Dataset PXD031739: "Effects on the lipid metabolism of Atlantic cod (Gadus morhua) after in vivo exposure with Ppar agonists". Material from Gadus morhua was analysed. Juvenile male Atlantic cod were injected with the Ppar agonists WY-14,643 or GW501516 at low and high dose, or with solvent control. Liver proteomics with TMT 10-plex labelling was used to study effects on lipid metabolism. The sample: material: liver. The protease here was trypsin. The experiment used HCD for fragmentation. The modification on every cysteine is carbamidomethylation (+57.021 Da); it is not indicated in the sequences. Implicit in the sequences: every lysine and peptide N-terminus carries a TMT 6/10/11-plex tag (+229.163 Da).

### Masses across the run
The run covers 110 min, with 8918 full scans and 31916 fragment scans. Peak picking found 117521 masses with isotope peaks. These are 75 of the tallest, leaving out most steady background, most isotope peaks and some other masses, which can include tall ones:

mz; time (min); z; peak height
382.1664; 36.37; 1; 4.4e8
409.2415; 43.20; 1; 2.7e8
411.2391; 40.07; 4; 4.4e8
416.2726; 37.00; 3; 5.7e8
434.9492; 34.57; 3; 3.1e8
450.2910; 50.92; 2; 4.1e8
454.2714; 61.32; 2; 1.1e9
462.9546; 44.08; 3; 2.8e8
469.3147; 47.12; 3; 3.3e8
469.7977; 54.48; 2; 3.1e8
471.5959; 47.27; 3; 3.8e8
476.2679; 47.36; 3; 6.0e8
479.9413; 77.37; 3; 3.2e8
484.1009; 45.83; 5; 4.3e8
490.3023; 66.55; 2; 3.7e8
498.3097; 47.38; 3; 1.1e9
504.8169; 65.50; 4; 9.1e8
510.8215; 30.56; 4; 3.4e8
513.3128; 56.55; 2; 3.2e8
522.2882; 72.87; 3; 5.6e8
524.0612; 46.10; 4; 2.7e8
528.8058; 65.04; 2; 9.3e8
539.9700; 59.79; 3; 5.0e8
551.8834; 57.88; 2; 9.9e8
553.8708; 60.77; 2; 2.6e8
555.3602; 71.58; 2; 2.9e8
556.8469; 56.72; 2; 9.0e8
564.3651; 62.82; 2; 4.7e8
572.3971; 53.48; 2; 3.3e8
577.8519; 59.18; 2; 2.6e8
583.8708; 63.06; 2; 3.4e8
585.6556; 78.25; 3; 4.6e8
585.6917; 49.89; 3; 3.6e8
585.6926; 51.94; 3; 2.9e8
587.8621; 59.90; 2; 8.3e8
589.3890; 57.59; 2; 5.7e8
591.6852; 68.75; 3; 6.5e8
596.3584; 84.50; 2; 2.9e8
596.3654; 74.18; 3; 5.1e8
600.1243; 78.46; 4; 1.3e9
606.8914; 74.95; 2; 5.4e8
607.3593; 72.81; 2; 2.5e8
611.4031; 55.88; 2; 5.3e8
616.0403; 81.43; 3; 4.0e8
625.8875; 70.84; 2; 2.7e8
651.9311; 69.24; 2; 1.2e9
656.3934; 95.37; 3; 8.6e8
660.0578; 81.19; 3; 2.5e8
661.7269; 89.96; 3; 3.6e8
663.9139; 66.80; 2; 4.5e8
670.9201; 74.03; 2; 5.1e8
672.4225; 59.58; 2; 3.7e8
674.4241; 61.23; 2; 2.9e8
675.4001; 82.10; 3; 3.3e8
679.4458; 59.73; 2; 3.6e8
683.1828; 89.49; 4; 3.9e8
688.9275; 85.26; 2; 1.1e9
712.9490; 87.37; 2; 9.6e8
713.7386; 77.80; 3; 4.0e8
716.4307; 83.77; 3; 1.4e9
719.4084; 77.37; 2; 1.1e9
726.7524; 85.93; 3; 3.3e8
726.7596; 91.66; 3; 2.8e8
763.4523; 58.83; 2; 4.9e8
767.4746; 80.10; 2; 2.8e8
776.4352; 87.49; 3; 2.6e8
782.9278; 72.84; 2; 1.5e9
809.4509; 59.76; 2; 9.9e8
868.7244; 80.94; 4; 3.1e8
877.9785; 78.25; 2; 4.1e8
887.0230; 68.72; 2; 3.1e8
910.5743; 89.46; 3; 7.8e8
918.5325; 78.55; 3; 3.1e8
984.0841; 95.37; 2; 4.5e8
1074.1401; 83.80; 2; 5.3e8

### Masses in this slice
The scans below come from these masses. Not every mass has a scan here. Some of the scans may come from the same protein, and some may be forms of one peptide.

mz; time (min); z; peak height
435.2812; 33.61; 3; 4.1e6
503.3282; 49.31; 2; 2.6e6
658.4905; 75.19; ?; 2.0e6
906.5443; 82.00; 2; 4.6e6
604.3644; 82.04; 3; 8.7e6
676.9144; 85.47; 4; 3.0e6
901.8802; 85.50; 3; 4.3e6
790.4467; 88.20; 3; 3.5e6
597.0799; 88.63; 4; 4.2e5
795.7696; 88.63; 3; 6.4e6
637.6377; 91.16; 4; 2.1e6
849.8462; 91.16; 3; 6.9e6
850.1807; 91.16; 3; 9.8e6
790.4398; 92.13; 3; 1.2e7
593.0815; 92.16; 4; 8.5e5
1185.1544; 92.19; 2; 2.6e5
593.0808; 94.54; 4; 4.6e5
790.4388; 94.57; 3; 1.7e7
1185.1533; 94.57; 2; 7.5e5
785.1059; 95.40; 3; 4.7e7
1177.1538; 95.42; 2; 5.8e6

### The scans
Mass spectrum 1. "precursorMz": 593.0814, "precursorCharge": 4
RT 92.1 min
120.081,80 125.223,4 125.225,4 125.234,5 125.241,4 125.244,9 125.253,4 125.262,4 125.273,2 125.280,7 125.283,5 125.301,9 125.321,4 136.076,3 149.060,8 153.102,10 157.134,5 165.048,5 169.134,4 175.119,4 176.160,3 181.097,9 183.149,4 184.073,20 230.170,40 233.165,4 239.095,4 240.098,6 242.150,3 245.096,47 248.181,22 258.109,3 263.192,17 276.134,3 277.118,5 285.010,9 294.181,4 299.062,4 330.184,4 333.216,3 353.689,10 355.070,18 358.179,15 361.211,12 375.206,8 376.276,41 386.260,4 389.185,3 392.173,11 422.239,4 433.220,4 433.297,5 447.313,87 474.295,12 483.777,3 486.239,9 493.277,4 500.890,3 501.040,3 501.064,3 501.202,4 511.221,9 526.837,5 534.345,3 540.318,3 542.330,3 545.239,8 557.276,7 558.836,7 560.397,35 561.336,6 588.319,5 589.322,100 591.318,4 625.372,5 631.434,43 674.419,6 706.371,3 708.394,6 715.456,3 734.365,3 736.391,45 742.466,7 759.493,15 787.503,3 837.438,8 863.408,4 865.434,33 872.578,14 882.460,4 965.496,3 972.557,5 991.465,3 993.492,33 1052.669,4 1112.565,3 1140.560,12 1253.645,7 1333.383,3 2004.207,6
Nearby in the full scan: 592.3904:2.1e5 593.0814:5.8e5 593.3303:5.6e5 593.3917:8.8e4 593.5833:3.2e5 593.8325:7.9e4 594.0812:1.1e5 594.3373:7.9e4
Assignment: MLDFEQFLPM[Oxidation]LQAIAK
Posterior probability: 99%
Other contenders: none
Protein: Zgc:153867 (zgc:153867, A0A8C5BDZ9)
Annotation:
120.081 immonium F
230.170 intact tag
240.098 int. EQ-H2O
242.150 int. LQ
245.096 int. PM[Oxidation]
258.109 int. EQ
276.134 int. QF
277.118 int. FE
333.216 a1
358.179 int. LPM[Oxidation]
361.211 b1
376.276 y1
389.185 int. M[Oxidation]LQ
447.313 y2
474.295 b2
486.239 int. PM[Oxidation]LQ
526.837 y8-CH4SO++
557.276 int. PM[Oxidation]LQA
558.836 y8++
560.397 y3
589.322 b3
631.434 y4
708.394 a4
736.391 b4
742.466 y5-NH3
759.493 y5
837.438 a5
865.434 b5
872.578 y6
965.496 a6
993.492 b6
1052.669 y8-CH4SO
1112.565 a7
1140.560 b7
1253.645 b8

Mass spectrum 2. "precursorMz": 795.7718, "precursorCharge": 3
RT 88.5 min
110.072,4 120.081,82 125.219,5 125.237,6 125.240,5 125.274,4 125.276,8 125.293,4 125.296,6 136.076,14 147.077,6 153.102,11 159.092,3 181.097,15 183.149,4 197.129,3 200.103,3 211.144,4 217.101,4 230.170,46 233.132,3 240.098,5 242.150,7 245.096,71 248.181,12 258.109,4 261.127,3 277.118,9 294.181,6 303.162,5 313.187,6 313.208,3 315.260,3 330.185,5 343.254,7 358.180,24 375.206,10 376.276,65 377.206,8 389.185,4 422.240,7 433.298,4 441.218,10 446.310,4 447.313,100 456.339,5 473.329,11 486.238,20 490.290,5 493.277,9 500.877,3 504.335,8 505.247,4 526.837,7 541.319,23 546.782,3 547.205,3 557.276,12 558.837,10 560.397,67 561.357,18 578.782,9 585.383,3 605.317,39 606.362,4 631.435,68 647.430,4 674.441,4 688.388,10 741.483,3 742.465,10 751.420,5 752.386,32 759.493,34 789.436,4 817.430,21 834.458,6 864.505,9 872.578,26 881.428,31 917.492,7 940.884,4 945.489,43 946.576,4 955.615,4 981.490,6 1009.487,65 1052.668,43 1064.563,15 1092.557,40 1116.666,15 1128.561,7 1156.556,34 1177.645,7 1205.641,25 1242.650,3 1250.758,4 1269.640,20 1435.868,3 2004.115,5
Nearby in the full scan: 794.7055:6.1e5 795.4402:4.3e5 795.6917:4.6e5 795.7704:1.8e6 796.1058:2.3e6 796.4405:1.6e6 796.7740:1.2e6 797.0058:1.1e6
Relative to scan 1, the neutral mass is about 16.00 Da heavier. The peaks in common include that scan's y1, y2, y3, y4, y5, y6 and y8++. Shifted by that mass: scan 1's b1 to 377.206, b2 to 490.290, b3 to 605.317, b4 to 752.386, b5 to 881.428.
Assignment: M[Oxidation]LDFEQFLPM[Oxidation]LQAIAK
Posterior probability: 99%
Other contenders: none
Protein: Zgc:153867 (zgc:153867, A0A8C5BDZ9)
Annotation:
120.081 immonium F
183.149 int. LP-CO
200.103 int. QA
211.144 int. LP
217.101 int. PM[Oxidation]-CO
230.170 intact tag
233.132 int. M[Oxidation]L-CO
240.098 int. EQ-H2O
242.150 int. LQ
245.096 int. PM[Oxidation]
258.109 int. EQ
261.127 int. M[Oxidation]L
277.118 int. FE
313.187 int. LQA
358.180 int. LPM[Oxidation]
376.276 y1
377.206 b1
389.185 int. M[Oxidation]LQ
447.313 y2
486.238 int. PM[Oxidation]LQ
490.290 b2
505.247 int. FLPM[Oxidation]
526.837 y8-CH4SO++
541.319 b3-CH4SO
557.276 int. PM[Oxidation]LQA
558.837 y8++
560.397 y3
605.317 b3
631.435 y4
688.388 b4-CH4SO
742.465 y5-NH3
752.386 b4
759.493 y5
817.430 b5-CH4SO
872.578 y6
881.428 b5
945.489 b6-CH4SO
955.615 y7-CH4SO
981.490 a6
1009.487 b6
1052.668 y8-CH4SO
1092.557 b7-CH4SO
1116.666 y8
1128.561 a7
1156.556 b7
1205.641 b8-CH4SO
1269.640 b8

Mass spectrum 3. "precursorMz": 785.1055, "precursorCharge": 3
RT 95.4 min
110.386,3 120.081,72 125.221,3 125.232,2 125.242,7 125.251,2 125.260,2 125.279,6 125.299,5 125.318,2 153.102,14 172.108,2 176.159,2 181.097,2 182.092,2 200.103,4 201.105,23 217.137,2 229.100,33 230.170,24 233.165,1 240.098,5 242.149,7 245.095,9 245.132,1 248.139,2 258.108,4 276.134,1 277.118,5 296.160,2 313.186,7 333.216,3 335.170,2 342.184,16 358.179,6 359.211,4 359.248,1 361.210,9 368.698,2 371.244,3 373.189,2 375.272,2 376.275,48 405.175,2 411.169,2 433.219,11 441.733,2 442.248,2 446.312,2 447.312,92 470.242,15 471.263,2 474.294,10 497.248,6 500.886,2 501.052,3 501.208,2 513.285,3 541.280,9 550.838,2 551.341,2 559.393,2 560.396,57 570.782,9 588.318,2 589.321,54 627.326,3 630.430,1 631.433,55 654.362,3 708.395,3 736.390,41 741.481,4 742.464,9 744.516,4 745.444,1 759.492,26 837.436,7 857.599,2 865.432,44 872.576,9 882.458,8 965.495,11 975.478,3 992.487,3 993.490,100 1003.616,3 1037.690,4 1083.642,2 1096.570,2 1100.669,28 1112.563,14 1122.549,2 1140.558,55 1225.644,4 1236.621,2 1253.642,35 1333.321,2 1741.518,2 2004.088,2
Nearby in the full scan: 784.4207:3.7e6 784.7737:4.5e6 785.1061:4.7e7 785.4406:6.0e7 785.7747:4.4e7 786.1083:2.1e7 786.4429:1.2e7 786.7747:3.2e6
Compared with scan 1, this peptide measures about 16.00 Da lighter. Shared peaks include that scan's b7, b8, y1, y2, y3, y4, y5 and y6. Moved by the same mass, divided by the ion's charge: that scan's y8++ to 550.838.
Assignment: MLDFEQFLPMLQAIAK
Posterior probability: 99%
Other contenders: none
Protein: Zgc:153867 (zgc:153867, A0A8C5BDZ9)
Annotation:
120.081 immonium F
172.108 int. QA-CO
200.103 int. QA
201.105 int. PM-CO
217.137 int. ML-CO
229.100 int. PM
230.170 intact tag
240.098 int. EQ-H2O
242.149 int. LQ
245.132 int. ML
248.139 int. QF-CO
258.108 int. EQ
276.134 int. QF
277.118 int. FE
313.186 int. LQA
333.216 a1
342.184 int. LPM
359.248 y1-NH3
361.210 b1
373.189 int. MLQ
376.275 y1
405.175 int. FEQ
447.312 y2
470.242 int. PMLQ
474.294 b2
541.280 int. PMLQA
550.838 y8++
551.341 y8++ isotope
560.396 y3
589.321 b3
631.433 y4
654.362 int. PMLQAI
708.395 a4
736.390 b4
742.464 y5-NH3
759.492 y5
837.436 a5
865.432 b5
872.576 y6
965.495 a6
975.478 b6-H2O
993.490 b6
1003.616 y7
1083.642 y8-NH3
1100.669 y8
1112.563 a7
1122.549 b7-H2O
1140.558 b7
1225.644 a8
1236.621 b8-NH3
1253.642 b8

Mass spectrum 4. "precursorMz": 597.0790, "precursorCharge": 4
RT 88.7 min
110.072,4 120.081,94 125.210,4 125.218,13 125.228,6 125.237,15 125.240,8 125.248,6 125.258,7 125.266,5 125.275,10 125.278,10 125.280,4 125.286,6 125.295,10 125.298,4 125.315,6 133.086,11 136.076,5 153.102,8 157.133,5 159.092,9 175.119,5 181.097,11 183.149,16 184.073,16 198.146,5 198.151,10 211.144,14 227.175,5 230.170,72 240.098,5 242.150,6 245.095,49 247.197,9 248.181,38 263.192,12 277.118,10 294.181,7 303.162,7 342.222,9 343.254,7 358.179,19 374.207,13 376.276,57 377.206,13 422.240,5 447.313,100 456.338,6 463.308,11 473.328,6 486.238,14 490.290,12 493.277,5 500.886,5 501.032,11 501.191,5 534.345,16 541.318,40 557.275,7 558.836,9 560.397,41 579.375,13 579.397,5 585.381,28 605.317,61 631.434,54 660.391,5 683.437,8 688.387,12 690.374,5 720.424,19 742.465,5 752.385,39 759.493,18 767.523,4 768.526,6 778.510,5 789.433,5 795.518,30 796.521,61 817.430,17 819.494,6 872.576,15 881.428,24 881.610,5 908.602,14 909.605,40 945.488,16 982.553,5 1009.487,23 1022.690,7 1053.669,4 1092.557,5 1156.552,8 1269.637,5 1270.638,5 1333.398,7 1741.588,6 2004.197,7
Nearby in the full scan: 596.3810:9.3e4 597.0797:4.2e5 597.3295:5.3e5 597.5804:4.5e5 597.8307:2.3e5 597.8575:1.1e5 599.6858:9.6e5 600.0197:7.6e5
Same neutral mass as scan 2, at another charge and at about the same time. Recurring here: that scan's b8, y1, y2, y3, y4, y5, y6 and y8++.
Assignment: M[Oxidation]LDFEQFLPM[Oxidation]LQAIAK
Posterior probability: 99%
Other contenders: none
Protein: Zgc:153867 (zgc:153867, A0A8C5BDZ9)
Annotation:
120.081 immonium F
230.170 intact tag
358.179 int. LPM[Oxidation]
376.276 y1
377.206 b1
447.313 y2
486.238 int. PM[Oxidation]LQ
490.290 b2
541.318 b3-CH4SO
557.275 int. PM[Oxidation]LQA
558.836 y8++
560.397 y3
605.317 b3
631.434 y4
688.387 b4-CH4SO
742.465 y5-NH3
752.385 b4
759.493 y5
817.430 b5-CH4SO
872.576 y6
881.428 b5
945.488 b6-CH4SO
1009.487 b6
1092.557 b7-CH4SO
1156.552 b7
1269.637 b8
1270.638 b8 isotope

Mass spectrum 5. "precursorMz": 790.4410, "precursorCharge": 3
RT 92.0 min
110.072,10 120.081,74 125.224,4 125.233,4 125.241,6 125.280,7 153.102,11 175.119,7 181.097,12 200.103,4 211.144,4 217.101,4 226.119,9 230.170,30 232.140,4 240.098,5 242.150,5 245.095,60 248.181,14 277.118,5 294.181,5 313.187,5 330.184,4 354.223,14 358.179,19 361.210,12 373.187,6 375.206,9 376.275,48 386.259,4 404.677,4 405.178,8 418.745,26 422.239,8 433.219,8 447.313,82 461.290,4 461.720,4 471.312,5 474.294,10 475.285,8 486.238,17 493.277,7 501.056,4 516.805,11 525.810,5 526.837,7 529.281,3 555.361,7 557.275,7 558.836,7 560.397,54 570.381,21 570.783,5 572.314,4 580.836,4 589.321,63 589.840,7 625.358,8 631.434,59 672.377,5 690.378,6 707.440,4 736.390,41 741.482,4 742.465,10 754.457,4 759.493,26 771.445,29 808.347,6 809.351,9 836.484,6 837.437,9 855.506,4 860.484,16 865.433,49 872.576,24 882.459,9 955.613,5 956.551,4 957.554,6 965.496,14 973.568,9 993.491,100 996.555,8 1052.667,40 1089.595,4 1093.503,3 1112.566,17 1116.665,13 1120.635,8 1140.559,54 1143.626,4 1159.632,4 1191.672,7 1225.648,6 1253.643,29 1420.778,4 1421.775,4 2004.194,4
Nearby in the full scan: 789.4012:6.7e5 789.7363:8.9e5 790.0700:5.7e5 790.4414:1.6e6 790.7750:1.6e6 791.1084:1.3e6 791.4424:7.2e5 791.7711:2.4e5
Same neutral mass as scan 1, at another charge and at about the same time. Recurring here: that scan's b8, y1, y2, y3, y4, y5, y6 and y8++.
Assignment: MLDFEQFLPM[Oxidation]LQAIAK
Posterior probability: 99%
Other contenders: none
Protein: Zgc:153867 (zgc:153867, A0A8C5BDZ9)
Annotation:
120.081 immonium F
200.103 int. QA
211.144 int. LP
217.101 int. PM[Oxidation]-CO
230.170 intact tag
242.150 int. LQ
245.095 int. PM[Oxidation]
277.118 int. FE
313.187 int. LQA
358.179 int. LPM[Oxidation]
361.210 b1
376.275 y1
405.178 int. FEQ
447.313 y2
474.294 b2
486.238 int. PM[Oxidation]LQ
526.837 y8-CH4SO++
557.275 int. PM[Oxidation]LQA
558.836 y8++
560.397 y3
589.321 b3
631.434 y4
736.390 b4
742.465 y5-NH3
759.493 y5
837.437 a5
865.433 b5
872.576 y6
955.613 y7-CH4SO
965.496 a6
993.491 b6
1052.667 y8-CH4SO
1112.566 a7
1116.665 y8
1140.559 b7
1225.648 a8
1253.643 b8

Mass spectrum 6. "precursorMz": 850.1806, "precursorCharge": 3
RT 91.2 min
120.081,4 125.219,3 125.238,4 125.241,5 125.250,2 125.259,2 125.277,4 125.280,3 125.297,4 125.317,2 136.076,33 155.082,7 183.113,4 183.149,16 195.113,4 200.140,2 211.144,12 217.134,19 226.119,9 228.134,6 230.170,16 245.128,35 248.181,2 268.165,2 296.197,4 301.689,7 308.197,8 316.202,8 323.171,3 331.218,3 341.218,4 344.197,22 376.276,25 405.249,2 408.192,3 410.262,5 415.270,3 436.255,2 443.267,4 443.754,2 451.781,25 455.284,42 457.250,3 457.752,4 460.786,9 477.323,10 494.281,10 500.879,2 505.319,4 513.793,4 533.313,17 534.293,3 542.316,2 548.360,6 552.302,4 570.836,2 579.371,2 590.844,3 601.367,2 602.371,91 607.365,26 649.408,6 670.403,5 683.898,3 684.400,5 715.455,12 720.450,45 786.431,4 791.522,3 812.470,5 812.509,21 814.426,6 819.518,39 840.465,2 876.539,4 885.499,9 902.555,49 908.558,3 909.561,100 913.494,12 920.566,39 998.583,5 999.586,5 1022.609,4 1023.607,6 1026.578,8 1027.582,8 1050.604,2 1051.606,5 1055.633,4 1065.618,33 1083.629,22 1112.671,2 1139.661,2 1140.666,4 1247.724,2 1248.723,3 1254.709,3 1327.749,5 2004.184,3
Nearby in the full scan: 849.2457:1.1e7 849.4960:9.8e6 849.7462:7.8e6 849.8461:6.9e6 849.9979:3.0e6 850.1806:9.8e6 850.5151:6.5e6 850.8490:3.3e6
Assignment: TYLLVTYPFVVIPPLPEK via the M+1 peak
Posterior probability: 99%
Other contenders: none
Protein: PX domain-containing protein (A0A8C5FIG2)
Annotation:
120.081 immonium F
136.076 immonium Y
183.149 int. IP-CO
195.113 int. PP
211.144 int. IP
217.134 int. PF-CO
230.170 intact tag
245.128 int. PF
301.689 y3++
308.197 int. IPP
331.218 b1
344.197 int. PFV
376.276 y1
405.249 int. PPLP
408.192 int. YPF
443.267 int. PFVV
455.284 y6++
494.281 b2
505.319 y2
534.293 int. PPLPE
579.371 a3
602.371 y3
607.365 b3
715.455 y4
720.450 b4
791.522 a5
812.509 y5
819.518 b5
902.555 b6-H2O
909.561 y6
920.566 b6
1055.633 a7
1065.618 b7-H2O
1083.629 b7
1327.749 b9

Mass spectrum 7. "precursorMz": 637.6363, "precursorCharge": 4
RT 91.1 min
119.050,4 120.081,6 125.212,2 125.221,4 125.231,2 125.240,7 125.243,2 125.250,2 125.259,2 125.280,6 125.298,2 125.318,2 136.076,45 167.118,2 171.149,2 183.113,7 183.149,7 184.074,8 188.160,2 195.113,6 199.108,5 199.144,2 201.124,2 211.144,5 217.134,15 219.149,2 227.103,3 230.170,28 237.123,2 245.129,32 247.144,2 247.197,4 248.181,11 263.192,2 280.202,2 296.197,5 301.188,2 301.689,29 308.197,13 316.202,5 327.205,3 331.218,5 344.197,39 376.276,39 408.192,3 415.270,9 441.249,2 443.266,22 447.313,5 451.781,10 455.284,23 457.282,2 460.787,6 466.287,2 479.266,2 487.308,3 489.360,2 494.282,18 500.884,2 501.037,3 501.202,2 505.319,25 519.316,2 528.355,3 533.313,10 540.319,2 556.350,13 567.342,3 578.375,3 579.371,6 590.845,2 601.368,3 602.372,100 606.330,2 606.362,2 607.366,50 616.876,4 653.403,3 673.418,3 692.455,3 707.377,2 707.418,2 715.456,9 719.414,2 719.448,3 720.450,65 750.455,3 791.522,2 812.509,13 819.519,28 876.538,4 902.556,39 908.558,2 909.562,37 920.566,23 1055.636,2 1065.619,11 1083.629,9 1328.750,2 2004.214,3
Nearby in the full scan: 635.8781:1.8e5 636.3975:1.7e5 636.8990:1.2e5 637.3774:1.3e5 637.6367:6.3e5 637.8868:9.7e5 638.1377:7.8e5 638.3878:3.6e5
Assignment: TYLLVTYPFVVIPPLPEK
Posterior probability: 99%
Other contenders: none
Protein: PX domain-containing protein (A0A8C5FIG2)
Annotation:
120.081 immonium F
136.076 immonium Y
167.118 int. PP-CO
171.149 int. VV-CO
183.113 int. VT-H2O
183.149 int. IP-CO
195.113 int. PP
199.108 int. PE-CO
199.144 int. VV
201.124 int. VT
211.144 int. IP
217.134 int. PF-CO
219.149 int. FV-CO
227.103 int. PE
230.170 intact tag
245.129 int. PF
247.144 int. FV
301.689 y3++
308.197 int. IPP
331.218 b1
344.197 int. PFV
376.276 y1
408.192 int. YPF
443.266 int. PFVV
455.284 y6++
466.287 a2
487.308 y2-H2O
494.282 b2
505.319 y2
556.350 int. PFVVI
579.371 a3
602.372 y3
607.366 b3
653.403 int. PFVVIP
692.455 a4
715.456 y4
720.450 b4
791.522 a5
812.509 y5
819.519 b5
902.556 b6-H2O
909.562 y6
920.566 b6
1055.636 a7
1065.619 b7-H2O
1083.629 b7

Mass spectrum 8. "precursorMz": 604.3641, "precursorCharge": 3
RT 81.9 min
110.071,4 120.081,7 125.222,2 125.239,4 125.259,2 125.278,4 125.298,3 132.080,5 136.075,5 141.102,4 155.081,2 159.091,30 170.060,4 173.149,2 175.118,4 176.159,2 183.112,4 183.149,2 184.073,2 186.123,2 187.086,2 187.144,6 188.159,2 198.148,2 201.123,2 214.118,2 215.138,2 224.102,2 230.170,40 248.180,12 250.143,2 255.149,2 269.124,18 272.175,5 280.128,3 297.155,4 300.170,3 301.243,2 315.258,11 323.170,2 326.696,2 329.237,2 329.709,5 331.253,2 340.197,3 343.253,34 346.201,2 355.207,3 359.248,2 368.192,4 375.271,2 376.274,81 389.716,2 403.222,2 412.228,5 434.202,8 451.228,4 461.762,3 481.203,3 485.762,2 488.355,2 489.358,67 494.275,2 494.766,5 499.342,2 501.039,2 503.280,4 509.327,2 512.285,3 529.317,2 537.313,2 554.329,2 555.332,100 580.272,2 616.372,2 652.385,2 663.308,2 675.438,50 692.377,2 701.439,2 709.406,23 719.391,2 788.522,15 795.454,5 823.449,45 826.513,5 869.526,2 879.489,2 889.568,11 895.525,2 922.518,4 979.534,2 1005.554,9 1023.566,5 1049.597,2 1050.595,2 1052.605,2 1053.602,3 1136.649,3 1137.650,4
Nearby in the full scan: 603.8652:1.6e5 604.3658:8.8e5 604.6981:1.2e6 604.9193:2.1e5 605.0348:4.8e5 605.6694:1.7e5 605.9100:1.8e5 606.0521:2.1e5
Assignment: IPDPGNVTLWLK
Posterior probability: 99%
Other contenders: none
Protein: Oxaloacetate tautomerase FAHD1, mitochondrial (FAHD1, A0A8C4ZTD8)
Annotation:
155.081 int. PG
159.091 immonium W
183.112 int. VT-H2O
186.123 int. NV-CO
187.144 int. TL-CO
201.123 int. VT
214.118 int. NV
215.138 int. TL
230.170 intact tag
269.124 int. PGN
272.175 int. LW-CO
300.170 int. LW
315.258 a1
329.709 y3-NH3++
343.253 b1
359.248 y1-NH3
368.192 int. PGNV
376.274 y1
481.203 int. PDPGN
489.358 y2
555.332 b3
580.272 int. PDPGNV
652.385 b4
675.438 y3
709.406 b5
788.522 y4
795.454 a6
823.449 b6
889.568 y5
922.518 b7
1005.554 b8-H2O
1023.566 b8
1136.649 b9
1137.650 b9 isotope

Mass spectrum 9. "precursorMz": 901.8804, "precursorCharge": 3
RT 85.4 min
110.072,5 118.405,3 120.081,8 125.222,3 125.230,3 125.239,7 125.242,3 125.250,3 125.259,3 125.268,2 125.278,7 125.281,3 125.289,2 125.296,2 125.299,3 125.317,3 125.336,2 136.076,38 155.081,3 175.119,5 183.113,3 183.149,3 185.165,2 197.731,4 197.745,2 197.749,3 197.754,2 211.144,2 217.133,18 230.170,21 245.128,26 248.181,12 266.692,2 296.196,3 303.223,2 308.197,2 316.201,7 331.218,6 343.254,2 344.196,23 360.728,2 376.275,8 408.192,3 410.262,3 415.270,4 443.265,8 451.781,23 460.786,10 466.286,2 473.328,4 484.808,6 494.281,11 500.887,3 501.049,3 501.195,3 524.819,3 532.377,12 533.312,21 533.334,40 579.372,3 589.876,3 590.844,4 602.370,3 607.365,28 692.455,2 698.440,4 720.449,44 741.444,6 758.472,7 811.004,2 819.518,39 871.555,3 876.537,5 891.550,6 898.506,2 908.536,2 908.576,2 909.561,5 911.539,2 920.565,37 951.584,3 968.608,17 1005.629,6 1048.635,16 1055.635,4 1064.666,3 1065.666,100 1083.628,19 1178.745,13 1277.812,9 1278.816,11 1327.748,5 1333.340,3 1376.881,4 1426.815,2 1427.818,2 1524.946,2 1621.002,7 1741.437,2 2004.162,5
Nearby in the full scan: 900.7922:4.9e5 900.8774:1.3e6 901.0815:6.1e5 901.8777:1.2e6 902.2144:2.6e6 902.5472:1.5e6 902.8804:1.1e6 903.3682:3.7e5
Relative to scan 7, the neutral mass is about 156.10 Da heavier. The peaks in common include scan 7's b1, b2, b3, b4, b5, b6 and b7. Shifted by that mass: that scan's y1 to 532.377 (y2 here), y3 to 758.472 (y4 here), y4 to 871.555 (y5 here), y5 to 968.608 (y6 here), y6 to 1065.666 (y7 here).
Assignment: TYLLVTYPFVVIPPLPEKR
Posterior probability: 99%
Other contenders: none
Protein: PX domain-containing protein (A0A8C5FIG2)
Annotation:
120.081 immonium F
136.076 immonium Y
175.119 y1
183.149 int. IP-CO
211.144 int. IP
217.133 int. PF-CO
230.170 intact tag
245.128 int. PF
266.692 y2++
303.223 a1
308.197 int. IPP
331.218 b1
344.196 int. PFV
408.192 int. YPF
443.265 int. PFVV
466.286 a2
484.808 y6++
494.281 b2
524.819 y7-NH3++
532.377 y2
533.334 y7++
579.372 a3
589.876 y8++
607.365 b3
692.455 a4
720.449 b4
741.444 y4-NH3
758.472 y4
811.004 y12++
819.518 b5
871.555 y5
891.550 int. PPLPEK
920.565 b6
951.584 y6-NH3
968.608 y6
1048.635 y7-NH3
1055.635 a7
1065.666 y7
1083.628 b7
1178.745 y8
1277.812 y9
1278.816 y9 isotope
1327.748 b9
1376.881 y10
1426.815 b10
1427.818 b10 isotope
1621.002 y12

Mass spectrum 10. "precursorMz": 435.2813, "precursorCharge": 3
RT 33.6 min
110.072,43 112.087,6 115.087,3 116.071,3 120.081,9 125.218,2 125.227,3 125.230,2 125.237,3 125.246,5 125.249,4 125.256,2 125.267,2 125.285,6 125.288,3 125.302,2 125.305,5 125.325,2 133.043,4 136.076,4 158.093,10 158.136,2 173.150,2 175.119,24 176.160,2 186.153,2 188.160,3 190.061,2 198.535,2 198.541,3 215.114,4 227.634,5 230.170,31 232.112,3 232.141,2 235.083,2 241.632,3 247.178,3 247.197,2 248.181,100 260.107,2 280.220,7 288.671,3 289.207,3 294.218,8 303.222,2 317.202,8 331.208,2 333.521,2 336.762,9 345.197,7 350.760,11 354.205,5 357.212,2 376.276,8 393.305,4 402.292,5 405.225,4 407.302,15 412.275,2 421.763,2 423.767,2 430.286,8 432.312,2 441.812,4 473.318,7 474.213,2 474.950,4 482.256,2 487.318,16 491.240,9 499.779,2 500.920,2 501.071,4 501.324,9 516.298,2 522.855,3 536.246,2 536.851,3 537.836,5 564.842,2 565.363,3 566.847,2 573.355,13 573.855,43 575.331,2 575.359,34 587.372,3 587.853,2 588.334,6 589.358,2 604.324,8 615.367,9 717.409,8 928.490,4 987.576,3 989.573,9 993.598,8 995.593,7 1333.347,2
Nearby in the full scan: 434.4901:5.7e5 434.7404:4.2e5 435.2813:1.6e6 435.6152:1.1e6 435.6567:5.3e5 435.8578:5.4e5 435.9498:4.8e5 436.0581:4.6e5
Assignment: KIICVGR
Posterior probability: 99%
Other contenders: none
Protein: Oxaloacetate tautomerase FAHD1, mitochondrial (FAHD1, A0A8C4ZTD8)
Annotation:
112.087 immonium R-NH3
133.043 immonium C(cam)
158.093 y1-NH3
175.119 y1
215.114 y2-NH3
230.170 intact tag
232.141 y2
294.218 b1++
331.208 y3
350.760 b2++
407.302 b3++
474.213 y4-NH3
487.318 b4++
491.240 y4
536.851 b5++
565.363 b6++
604.324 y5
717.409 y6

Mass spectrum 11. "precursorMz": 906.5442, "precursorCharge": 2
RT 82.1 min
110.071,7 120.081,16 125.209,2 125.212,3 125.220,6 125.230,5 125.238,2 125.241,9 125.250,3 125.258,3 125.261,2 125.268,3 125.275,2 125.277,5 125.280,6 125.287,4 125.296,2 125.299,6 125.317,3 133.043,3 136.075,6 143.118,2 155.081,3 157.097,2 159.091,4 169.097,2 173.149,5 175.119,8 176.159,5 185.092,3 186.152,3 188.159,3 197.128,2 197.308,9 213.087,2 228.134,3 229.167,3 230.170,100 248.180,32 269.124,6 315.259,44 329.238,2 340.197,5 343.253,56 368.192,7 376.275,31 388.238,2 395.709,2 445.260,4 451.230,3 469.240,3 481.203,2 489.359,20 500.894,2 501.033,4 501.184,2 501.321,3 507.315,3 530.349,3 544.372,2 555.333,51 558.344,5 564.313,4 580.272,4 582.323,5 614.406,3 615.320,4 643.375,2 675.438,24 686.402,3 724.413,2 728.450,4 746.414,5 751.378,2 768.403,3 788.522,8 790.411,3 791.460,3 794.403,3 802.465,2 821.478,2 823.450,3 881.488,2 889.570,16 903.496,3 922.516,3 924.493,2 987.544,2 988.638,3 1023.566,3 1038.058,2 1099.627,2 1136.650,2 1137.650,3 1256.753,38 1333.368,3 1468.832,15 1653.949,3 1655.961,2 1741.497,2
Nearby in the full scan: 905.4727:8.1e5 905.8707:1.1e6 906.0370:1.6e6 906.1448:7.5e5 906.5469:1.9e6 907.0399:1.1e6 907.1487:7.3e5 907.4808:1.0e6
Assignment: IPDPGNVTLWLK via the M+1 peak
Posterior probability: 99%
Other contenders: none
Protein: Oxaloacetate tautomerase FAHD1, mitochondrial (FAHD1, A0A8C4ZTD8)
Annotation:
155.081 int. PG
159.091 immonium W
185.092 int. PD-CO
213.087 int. PD
230.170 intact tag
269.124 int. PGN
315.259 a1
343.253 b1
368.192 int. PGNV
376.275 y1
469.240 int. PGNVT
481.203 int. PDPGN
489.359 y2
555.333 b3
580.272 int. PDPGNV
582.323 int. PGNVTL
675.438 y3
788.522 y4
823.450 b6
889.570 y5
922.516 b7
988.638 y6
1023.566 b8
1136.650 b9
1137.650 b9 isotope
1256.753 y9
1468.832 y11

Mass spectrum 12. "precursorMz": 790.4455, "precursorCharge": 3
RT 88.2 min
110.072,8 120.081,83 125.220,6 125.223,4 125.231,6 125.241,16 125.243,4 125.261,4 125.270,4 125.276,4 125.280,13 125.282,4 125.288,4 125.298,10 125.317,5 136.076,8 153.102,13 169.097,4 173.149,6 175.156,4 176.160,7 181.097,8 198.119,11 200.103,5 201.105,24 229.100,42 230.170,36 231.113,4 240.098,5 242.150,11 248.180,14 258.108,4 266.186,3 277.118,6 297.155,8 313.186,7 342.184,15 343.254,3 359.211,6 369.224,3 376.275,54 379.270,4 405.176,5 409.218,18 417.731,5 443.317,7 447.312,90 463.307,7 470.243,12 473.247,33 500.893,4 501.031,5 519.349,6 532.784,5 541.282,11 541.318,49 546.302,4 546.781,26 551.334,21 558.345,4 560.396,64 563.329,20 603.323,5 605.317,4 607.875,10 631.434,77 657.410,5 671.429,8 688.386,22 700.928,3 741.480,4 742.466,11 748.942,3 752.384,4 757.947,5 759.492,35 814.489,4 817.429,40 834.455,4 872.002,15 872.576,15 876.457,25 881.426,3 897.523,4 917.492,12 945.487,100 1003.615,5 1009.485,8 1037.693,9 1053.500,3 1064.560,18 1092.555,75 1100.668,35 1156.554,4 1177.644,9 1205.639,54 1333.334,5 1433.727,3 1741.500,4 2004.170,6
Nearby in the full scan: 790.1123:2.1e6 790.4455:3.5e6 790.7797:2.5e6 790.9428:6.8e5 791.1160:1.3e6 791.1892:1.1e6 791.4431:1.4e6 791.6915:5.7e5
Same precursor as scan 5, but 4 min earlier. A modification may sit on another residue here, which would move the fragments between the two sites. The peaks in common include that scan's y1, y2, y3, y4, y5 and y6.
Assignment: M[Oxidation]LDFEQFLPMLQAIAK
Posterior probability: 90%
Other contenders: none
Protein: Zgc:153867 (zgc:153867, A0A8C5BDZ9)
Annotation:
120.081 immonium F
230.170 intact tag
313.186 int. LQA
342.184 int. LPM
376.275 y1
405.176 int. FEQ
447.312 y2
470.243 int. PMLQ
541.282 int. PMLQA
541.318 b3-CH4SO
560.396 y3
605.317 b3
631.434 y4
688.386 b4-CH4SO
742.466 y5-NH3
752.384 b4
759.492 y5
817.429 b5-CH4SO
872.576 y6
881.426 b5
945.487 b6-CH4SO
1003.615 y7
1009.485 b6
1092.555 b7-CH4SO
1100.668 y8
1156.554 b7
1205.639 b8-CH4SO
1433.727 b10-CH4SO

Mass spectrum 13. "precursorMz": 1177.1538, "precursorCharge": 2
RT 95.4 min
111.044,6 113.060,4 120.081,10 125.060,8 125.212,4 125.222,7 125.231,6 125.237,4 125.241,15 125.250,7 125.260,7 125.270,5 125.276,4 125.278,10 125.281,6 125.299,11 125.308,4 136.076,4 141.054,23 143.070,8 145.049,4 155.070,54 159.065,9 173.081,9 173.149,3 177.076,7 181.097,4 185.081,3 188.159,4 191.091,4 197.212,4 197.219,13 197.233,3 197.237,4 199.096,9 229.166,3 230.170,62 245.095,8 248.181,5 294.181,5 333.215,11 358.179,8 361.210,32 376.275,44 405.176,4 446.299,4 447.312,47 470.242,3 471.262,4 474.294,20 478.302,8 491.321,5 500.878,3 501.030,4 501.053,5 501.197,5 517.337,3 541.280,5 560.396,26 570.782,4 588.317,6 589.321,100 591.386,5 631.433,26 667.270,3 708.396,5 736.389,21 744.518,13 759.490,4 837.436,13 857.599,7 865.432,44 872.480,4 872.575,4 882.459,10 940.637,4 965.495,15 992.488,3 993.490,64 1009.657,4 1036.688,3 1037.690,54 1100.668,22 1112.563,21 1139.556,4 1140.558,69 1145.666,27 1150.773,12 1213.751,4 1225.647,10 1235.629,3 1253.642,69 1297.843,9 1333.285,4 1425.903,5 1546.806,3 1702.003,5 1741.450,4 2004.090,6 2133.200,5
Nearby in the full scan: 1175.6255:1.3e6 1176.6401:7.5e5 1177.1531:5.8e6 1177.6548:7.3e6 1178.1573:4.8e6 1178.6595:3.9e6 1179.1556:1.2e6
Same neutral mass as scan 3, at another charge and at about the same time. Recurring here: scan 3's b8, y1, y2, y3, y4, y5, y6 and y8.
Assignment: MLDFEQFLPMLQAIAK
Posterior probability: 99%
Other contenders: none
Protein: Zgc:153867 (zgc:153867, A0A8C5BDZ9)
Annotation:
120.081 immonium F
230.170 intact tag
333.215 a1
361.210 b1
376.275 y1
405.176 int. FEQ
446.299 a2
447.312 y2
470.242 int. PMLQ
474.294 b2
541.280 int. PMLQA
560.396 y3
589.321 b3
631.433 y4
708.396 a4
736.389 b4
759.490 y5
837.436 a5
865.432 b5
872.575 y6
965.495 a6
993.490 b6
1100.668 y8
1112.563 a7
1140.558 b7
1213.751 y9
1225.647 a8
1235.629 b8-H2O
1253.642 b8

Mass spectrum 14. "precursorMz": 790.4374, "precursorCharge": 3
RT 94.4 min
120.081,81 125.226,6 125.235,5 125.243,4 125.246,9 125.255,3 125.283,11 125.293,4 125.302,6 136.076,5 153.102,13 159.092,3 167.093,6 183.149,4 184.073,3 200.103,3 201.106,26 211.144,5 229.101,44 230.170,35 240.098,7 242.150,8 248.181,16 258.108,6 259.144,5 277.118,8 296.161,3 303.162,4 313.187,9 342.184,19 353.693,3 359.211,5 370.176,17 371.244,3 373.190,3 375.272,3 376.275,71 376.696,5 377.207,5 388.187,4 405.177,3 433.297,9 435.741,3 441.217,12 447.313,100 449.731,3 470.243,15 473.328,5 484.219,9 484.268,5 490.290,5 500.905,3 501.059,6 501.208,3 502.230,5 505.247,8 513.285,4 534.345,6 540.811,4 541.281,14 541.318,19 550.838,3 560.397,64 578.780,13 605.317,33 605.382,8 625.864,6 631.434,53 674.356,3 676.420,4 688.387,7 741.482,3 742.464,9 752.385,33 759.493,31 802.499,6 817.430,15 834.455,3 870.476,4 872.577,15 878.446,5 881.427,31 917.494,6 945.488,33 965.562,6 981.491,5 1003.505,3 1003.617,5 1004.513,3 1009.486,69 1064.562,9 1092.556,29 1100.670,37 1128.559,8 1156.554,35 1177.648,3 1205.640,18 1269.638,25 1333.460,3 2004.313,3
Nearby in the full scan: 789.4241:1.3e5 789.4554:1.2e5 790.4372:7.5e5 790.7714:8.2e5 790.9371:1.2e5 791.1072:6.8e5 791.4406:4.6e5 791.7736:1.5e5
Same neutral mass as scan 1, in a different charge state, but 2 min later. A modification may sit on another residue here, which would move the fragments between the two sites. Recurring here: scan 1's y1, y2, y3, y4, y5 and y6.
Assignment: M[Oxidation]LDFEQFLPMLQAIAK
Posterior probability: 99%
Other contenders: none
Protein: Zgc:153867 (zgc:153867, A0A8C5BDZ9)
Annotation:
120.081 immonium F
183.149 int. LP-CO
200.103 int. QA
201.106 int. PM-CO
211.144 int. LP
229.101 int. PM
230.170 intact tag
240.098 int. EQ-H2O
242.150 int. LQ
258.108 int. EQ
277.118 int. FE
313.187 int. LQA
342.184 int. LPM
373.190 int. MLQ
376.275 y1
377.207 b1
405.177 int. FEQ
447.313 y2
470.243 int. PMLQ
490.290 b2
541.281 int. PMLQA
541.318 b3-CH4SO
550.838 y8++
560.397 y3
605.317 b3
631.434 y4
688.387 b4-CH4SO
742.464 y5-NH3
752.385 b4
759.493 y5
817.430 b5-CH4SO
872.577 y6
881.427 b5
945.488 b6-CH4SO
981.491 a6
1003.617 y7
1009.486 b6
1092.556 b7-CH4SO
1100.670 y8
1128.559 a7
1156.554 b7
1205.640 b8-CH4SO
1269.638 b8

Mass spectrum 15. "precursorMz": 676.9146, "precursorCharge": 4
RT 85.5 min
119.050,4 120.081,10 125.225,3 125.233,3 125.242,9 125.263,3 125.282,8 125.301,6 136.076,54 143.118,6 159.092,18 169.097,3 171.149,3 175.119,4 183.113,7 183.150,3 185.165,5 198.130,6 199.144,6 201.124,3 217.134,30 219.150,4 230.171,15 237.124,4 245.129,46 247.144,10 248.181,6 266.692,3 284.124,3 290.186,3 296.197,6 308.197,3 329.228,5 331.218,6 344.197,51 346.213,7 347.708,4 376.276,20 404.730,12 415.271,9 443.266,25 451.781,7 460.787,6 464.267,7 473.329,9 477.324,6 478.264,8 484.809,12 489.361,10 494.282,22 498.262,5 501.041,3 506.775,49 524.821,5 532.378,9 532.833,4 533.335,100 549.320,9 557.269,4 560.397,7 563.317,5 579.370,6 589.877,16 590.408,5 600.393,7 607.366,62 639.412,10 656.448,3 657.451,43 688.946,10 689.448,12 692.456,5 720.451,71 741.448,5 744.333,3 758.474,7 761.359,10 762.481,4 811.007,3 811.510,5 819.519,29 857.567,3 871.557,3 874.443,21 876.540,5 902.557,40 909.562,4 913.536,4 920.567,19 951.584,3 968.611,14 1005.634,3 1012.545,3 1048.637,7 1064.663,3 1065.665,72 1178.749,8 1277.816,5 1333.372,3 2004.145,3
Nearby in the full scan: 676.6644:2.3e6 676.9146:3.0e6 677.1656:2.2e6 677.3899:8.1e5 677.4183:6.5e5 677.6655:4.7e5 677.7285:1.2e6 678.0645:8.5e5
Assignment: TYLLVTYPFVVIPPLPEKR via the M+1 peak
Posterior probability: 99%
Other contenders: none
Protein: PX domain-containing protein (A0A8C5FIG2)
Annotation:
120.081 immonium F
136.076 immonium Y
171.149 int. VV-CO
175.119 y1
183.113 int. VT-H2O
199.144 int. VV
201.124 int. VT
217.134 int. PF-CO
219.150 int. FV-CO
230.171 intact tag
245.129 int. PF
247.144 int. FV
266.692 y2++
308.197 int. IPP
331.218 b1
344.197 int. PFV
346.213 int. FVV
443.266 int. PFVV
484.809 y6++
494.282 b2
524.821 y7-NH3++
532.378 y2
533.335 y7++
579.370 a3
589.877 y8++
607.366 b3
639.412 y9++
688.946 y10++
689.448 y10++ isotope
692.456 a4
720.451 b4
741.448 y4-NH3
758.474 y4
762.481 y11++
811.007 y12++
811.510 y12++ isotope
819.519 b5
871.557 y5
902.557 b6-H2O
920.567 b6
951.584 y6-NH3
968.611 y6
1048.637 y7-NH3
1065.665 y7
1178.749 y8
1277.816 y9

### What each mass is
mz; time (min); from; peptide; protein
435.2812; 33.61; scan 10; KIICVGR; FAHD1
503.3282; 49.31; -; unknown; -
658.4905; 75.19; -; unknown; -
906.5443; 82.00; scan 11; IPDPGNVTLWLK via the M+1 peak; FAHD1
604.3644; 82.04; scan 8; IPDPGNVTLWLK; FAHD1
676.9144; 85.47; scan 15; TYLLVTYPFVVIPPLPEKR via the M+1 peak; PX domain-containing protein (A0A8C5FIG2)
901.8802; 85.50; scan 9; TYLLVTYPFVVIPPLPEKR; PX domain-containing protein (A0A8C5FIG2)
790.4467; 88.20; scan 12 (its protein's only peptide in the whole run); M[Oxidation]LDFEQFLPMLQAIAK; Zgc:153867 (A0A8C5BDZ9) (rests on one peptide)
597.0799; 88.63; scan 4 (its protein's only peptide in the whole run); M[Oxidation]LDFEQFLPM[Oxidation]LQAIAK; Zgc:153867 (A0A8C5BDZ9) (rests on one peptide)
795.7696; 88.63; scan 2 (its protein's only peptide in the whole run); M[Oxidation]LDFEQFLPM[Oxidation]LQAIAK; Zgc:153867 (A0A8C5BDZ9) (rests on one peptide)
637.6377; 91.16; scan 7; TYLLVTYPFVVIPPLPEK; PX domain-containing protein (A0A8C5FIG2)
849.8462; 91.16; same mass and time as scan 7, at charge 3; TYLLVTYPFVVIPPLPEK; PX domain-containing protein (A0A8C5FIG2)
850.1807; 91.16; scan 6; TYLLVTYPFVVIPPLPEK via the M+1 peak; PX domain-containing protein (A0A8C5FIG2)
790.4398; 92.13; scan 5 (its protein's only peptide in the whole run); MLDFEQFLPM[Oxidation]LQAIAK; Zgc:153867 (A0A8C5BDZ9) (rests on one peptide)
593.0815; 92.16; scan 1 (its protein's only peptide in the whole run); MLDFEQFLPM[Oxidation]LQAIAK; Zgc:153867 (A0A8C5BDZ9) (rests on one peptide)
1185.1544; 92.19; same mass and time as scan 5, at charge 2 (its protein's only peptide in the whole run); MLDFEQFLPM[Oxidation]LQAIAK; Zgc:153867 (A0A8C5BDZ9) (rests on one peptide)
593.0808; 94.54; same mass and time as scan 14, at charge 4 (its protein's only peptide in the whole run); M[Oxidation]LDFEQFLPMLQAIAK; Zgc:153867 (A0A8C5BDZ9) (rests on one peptide)
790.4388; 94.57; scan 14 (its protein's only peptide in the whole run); M[Oxidation]LDFEQFLPMLQAIAK; Zgc:153867 (A0A8C5BDZ9) (rests on one peptide)
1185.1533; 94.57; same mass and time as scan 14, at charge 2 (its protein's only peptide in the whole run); M[Oxidation]LDFEQFLPMLQAIAK; Zgc:153867 (A0A8C5BDZ9) (rests on one peptide)
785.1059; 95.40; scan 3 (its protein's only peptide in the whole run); MLDFEQFLPMLQAIAK; Zgc:153867 (A0A8C5BDZ9) (rests on one peptide)
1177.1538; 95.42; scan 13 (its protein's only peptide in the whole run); MLDFEQFLPMLQAIAK; Zgc:153867 (A0A8C5BDZ9) (rests on one peptide)

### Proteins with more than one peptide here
- Scans 6, 7, 9 and 15: 2 peptides of PX domain-containing protein (A0A8C5FIG2). These scans cover residues 102-120 of its 437 residues.
- Scans 8, 10 and 11: 2 peptides of Oxaloacetate tautomerase FAHD1, mitochondrial (FAHD1, A0A8C4ZTD8). These scans cover residues 15-21 and 136-147 of its 220 residues.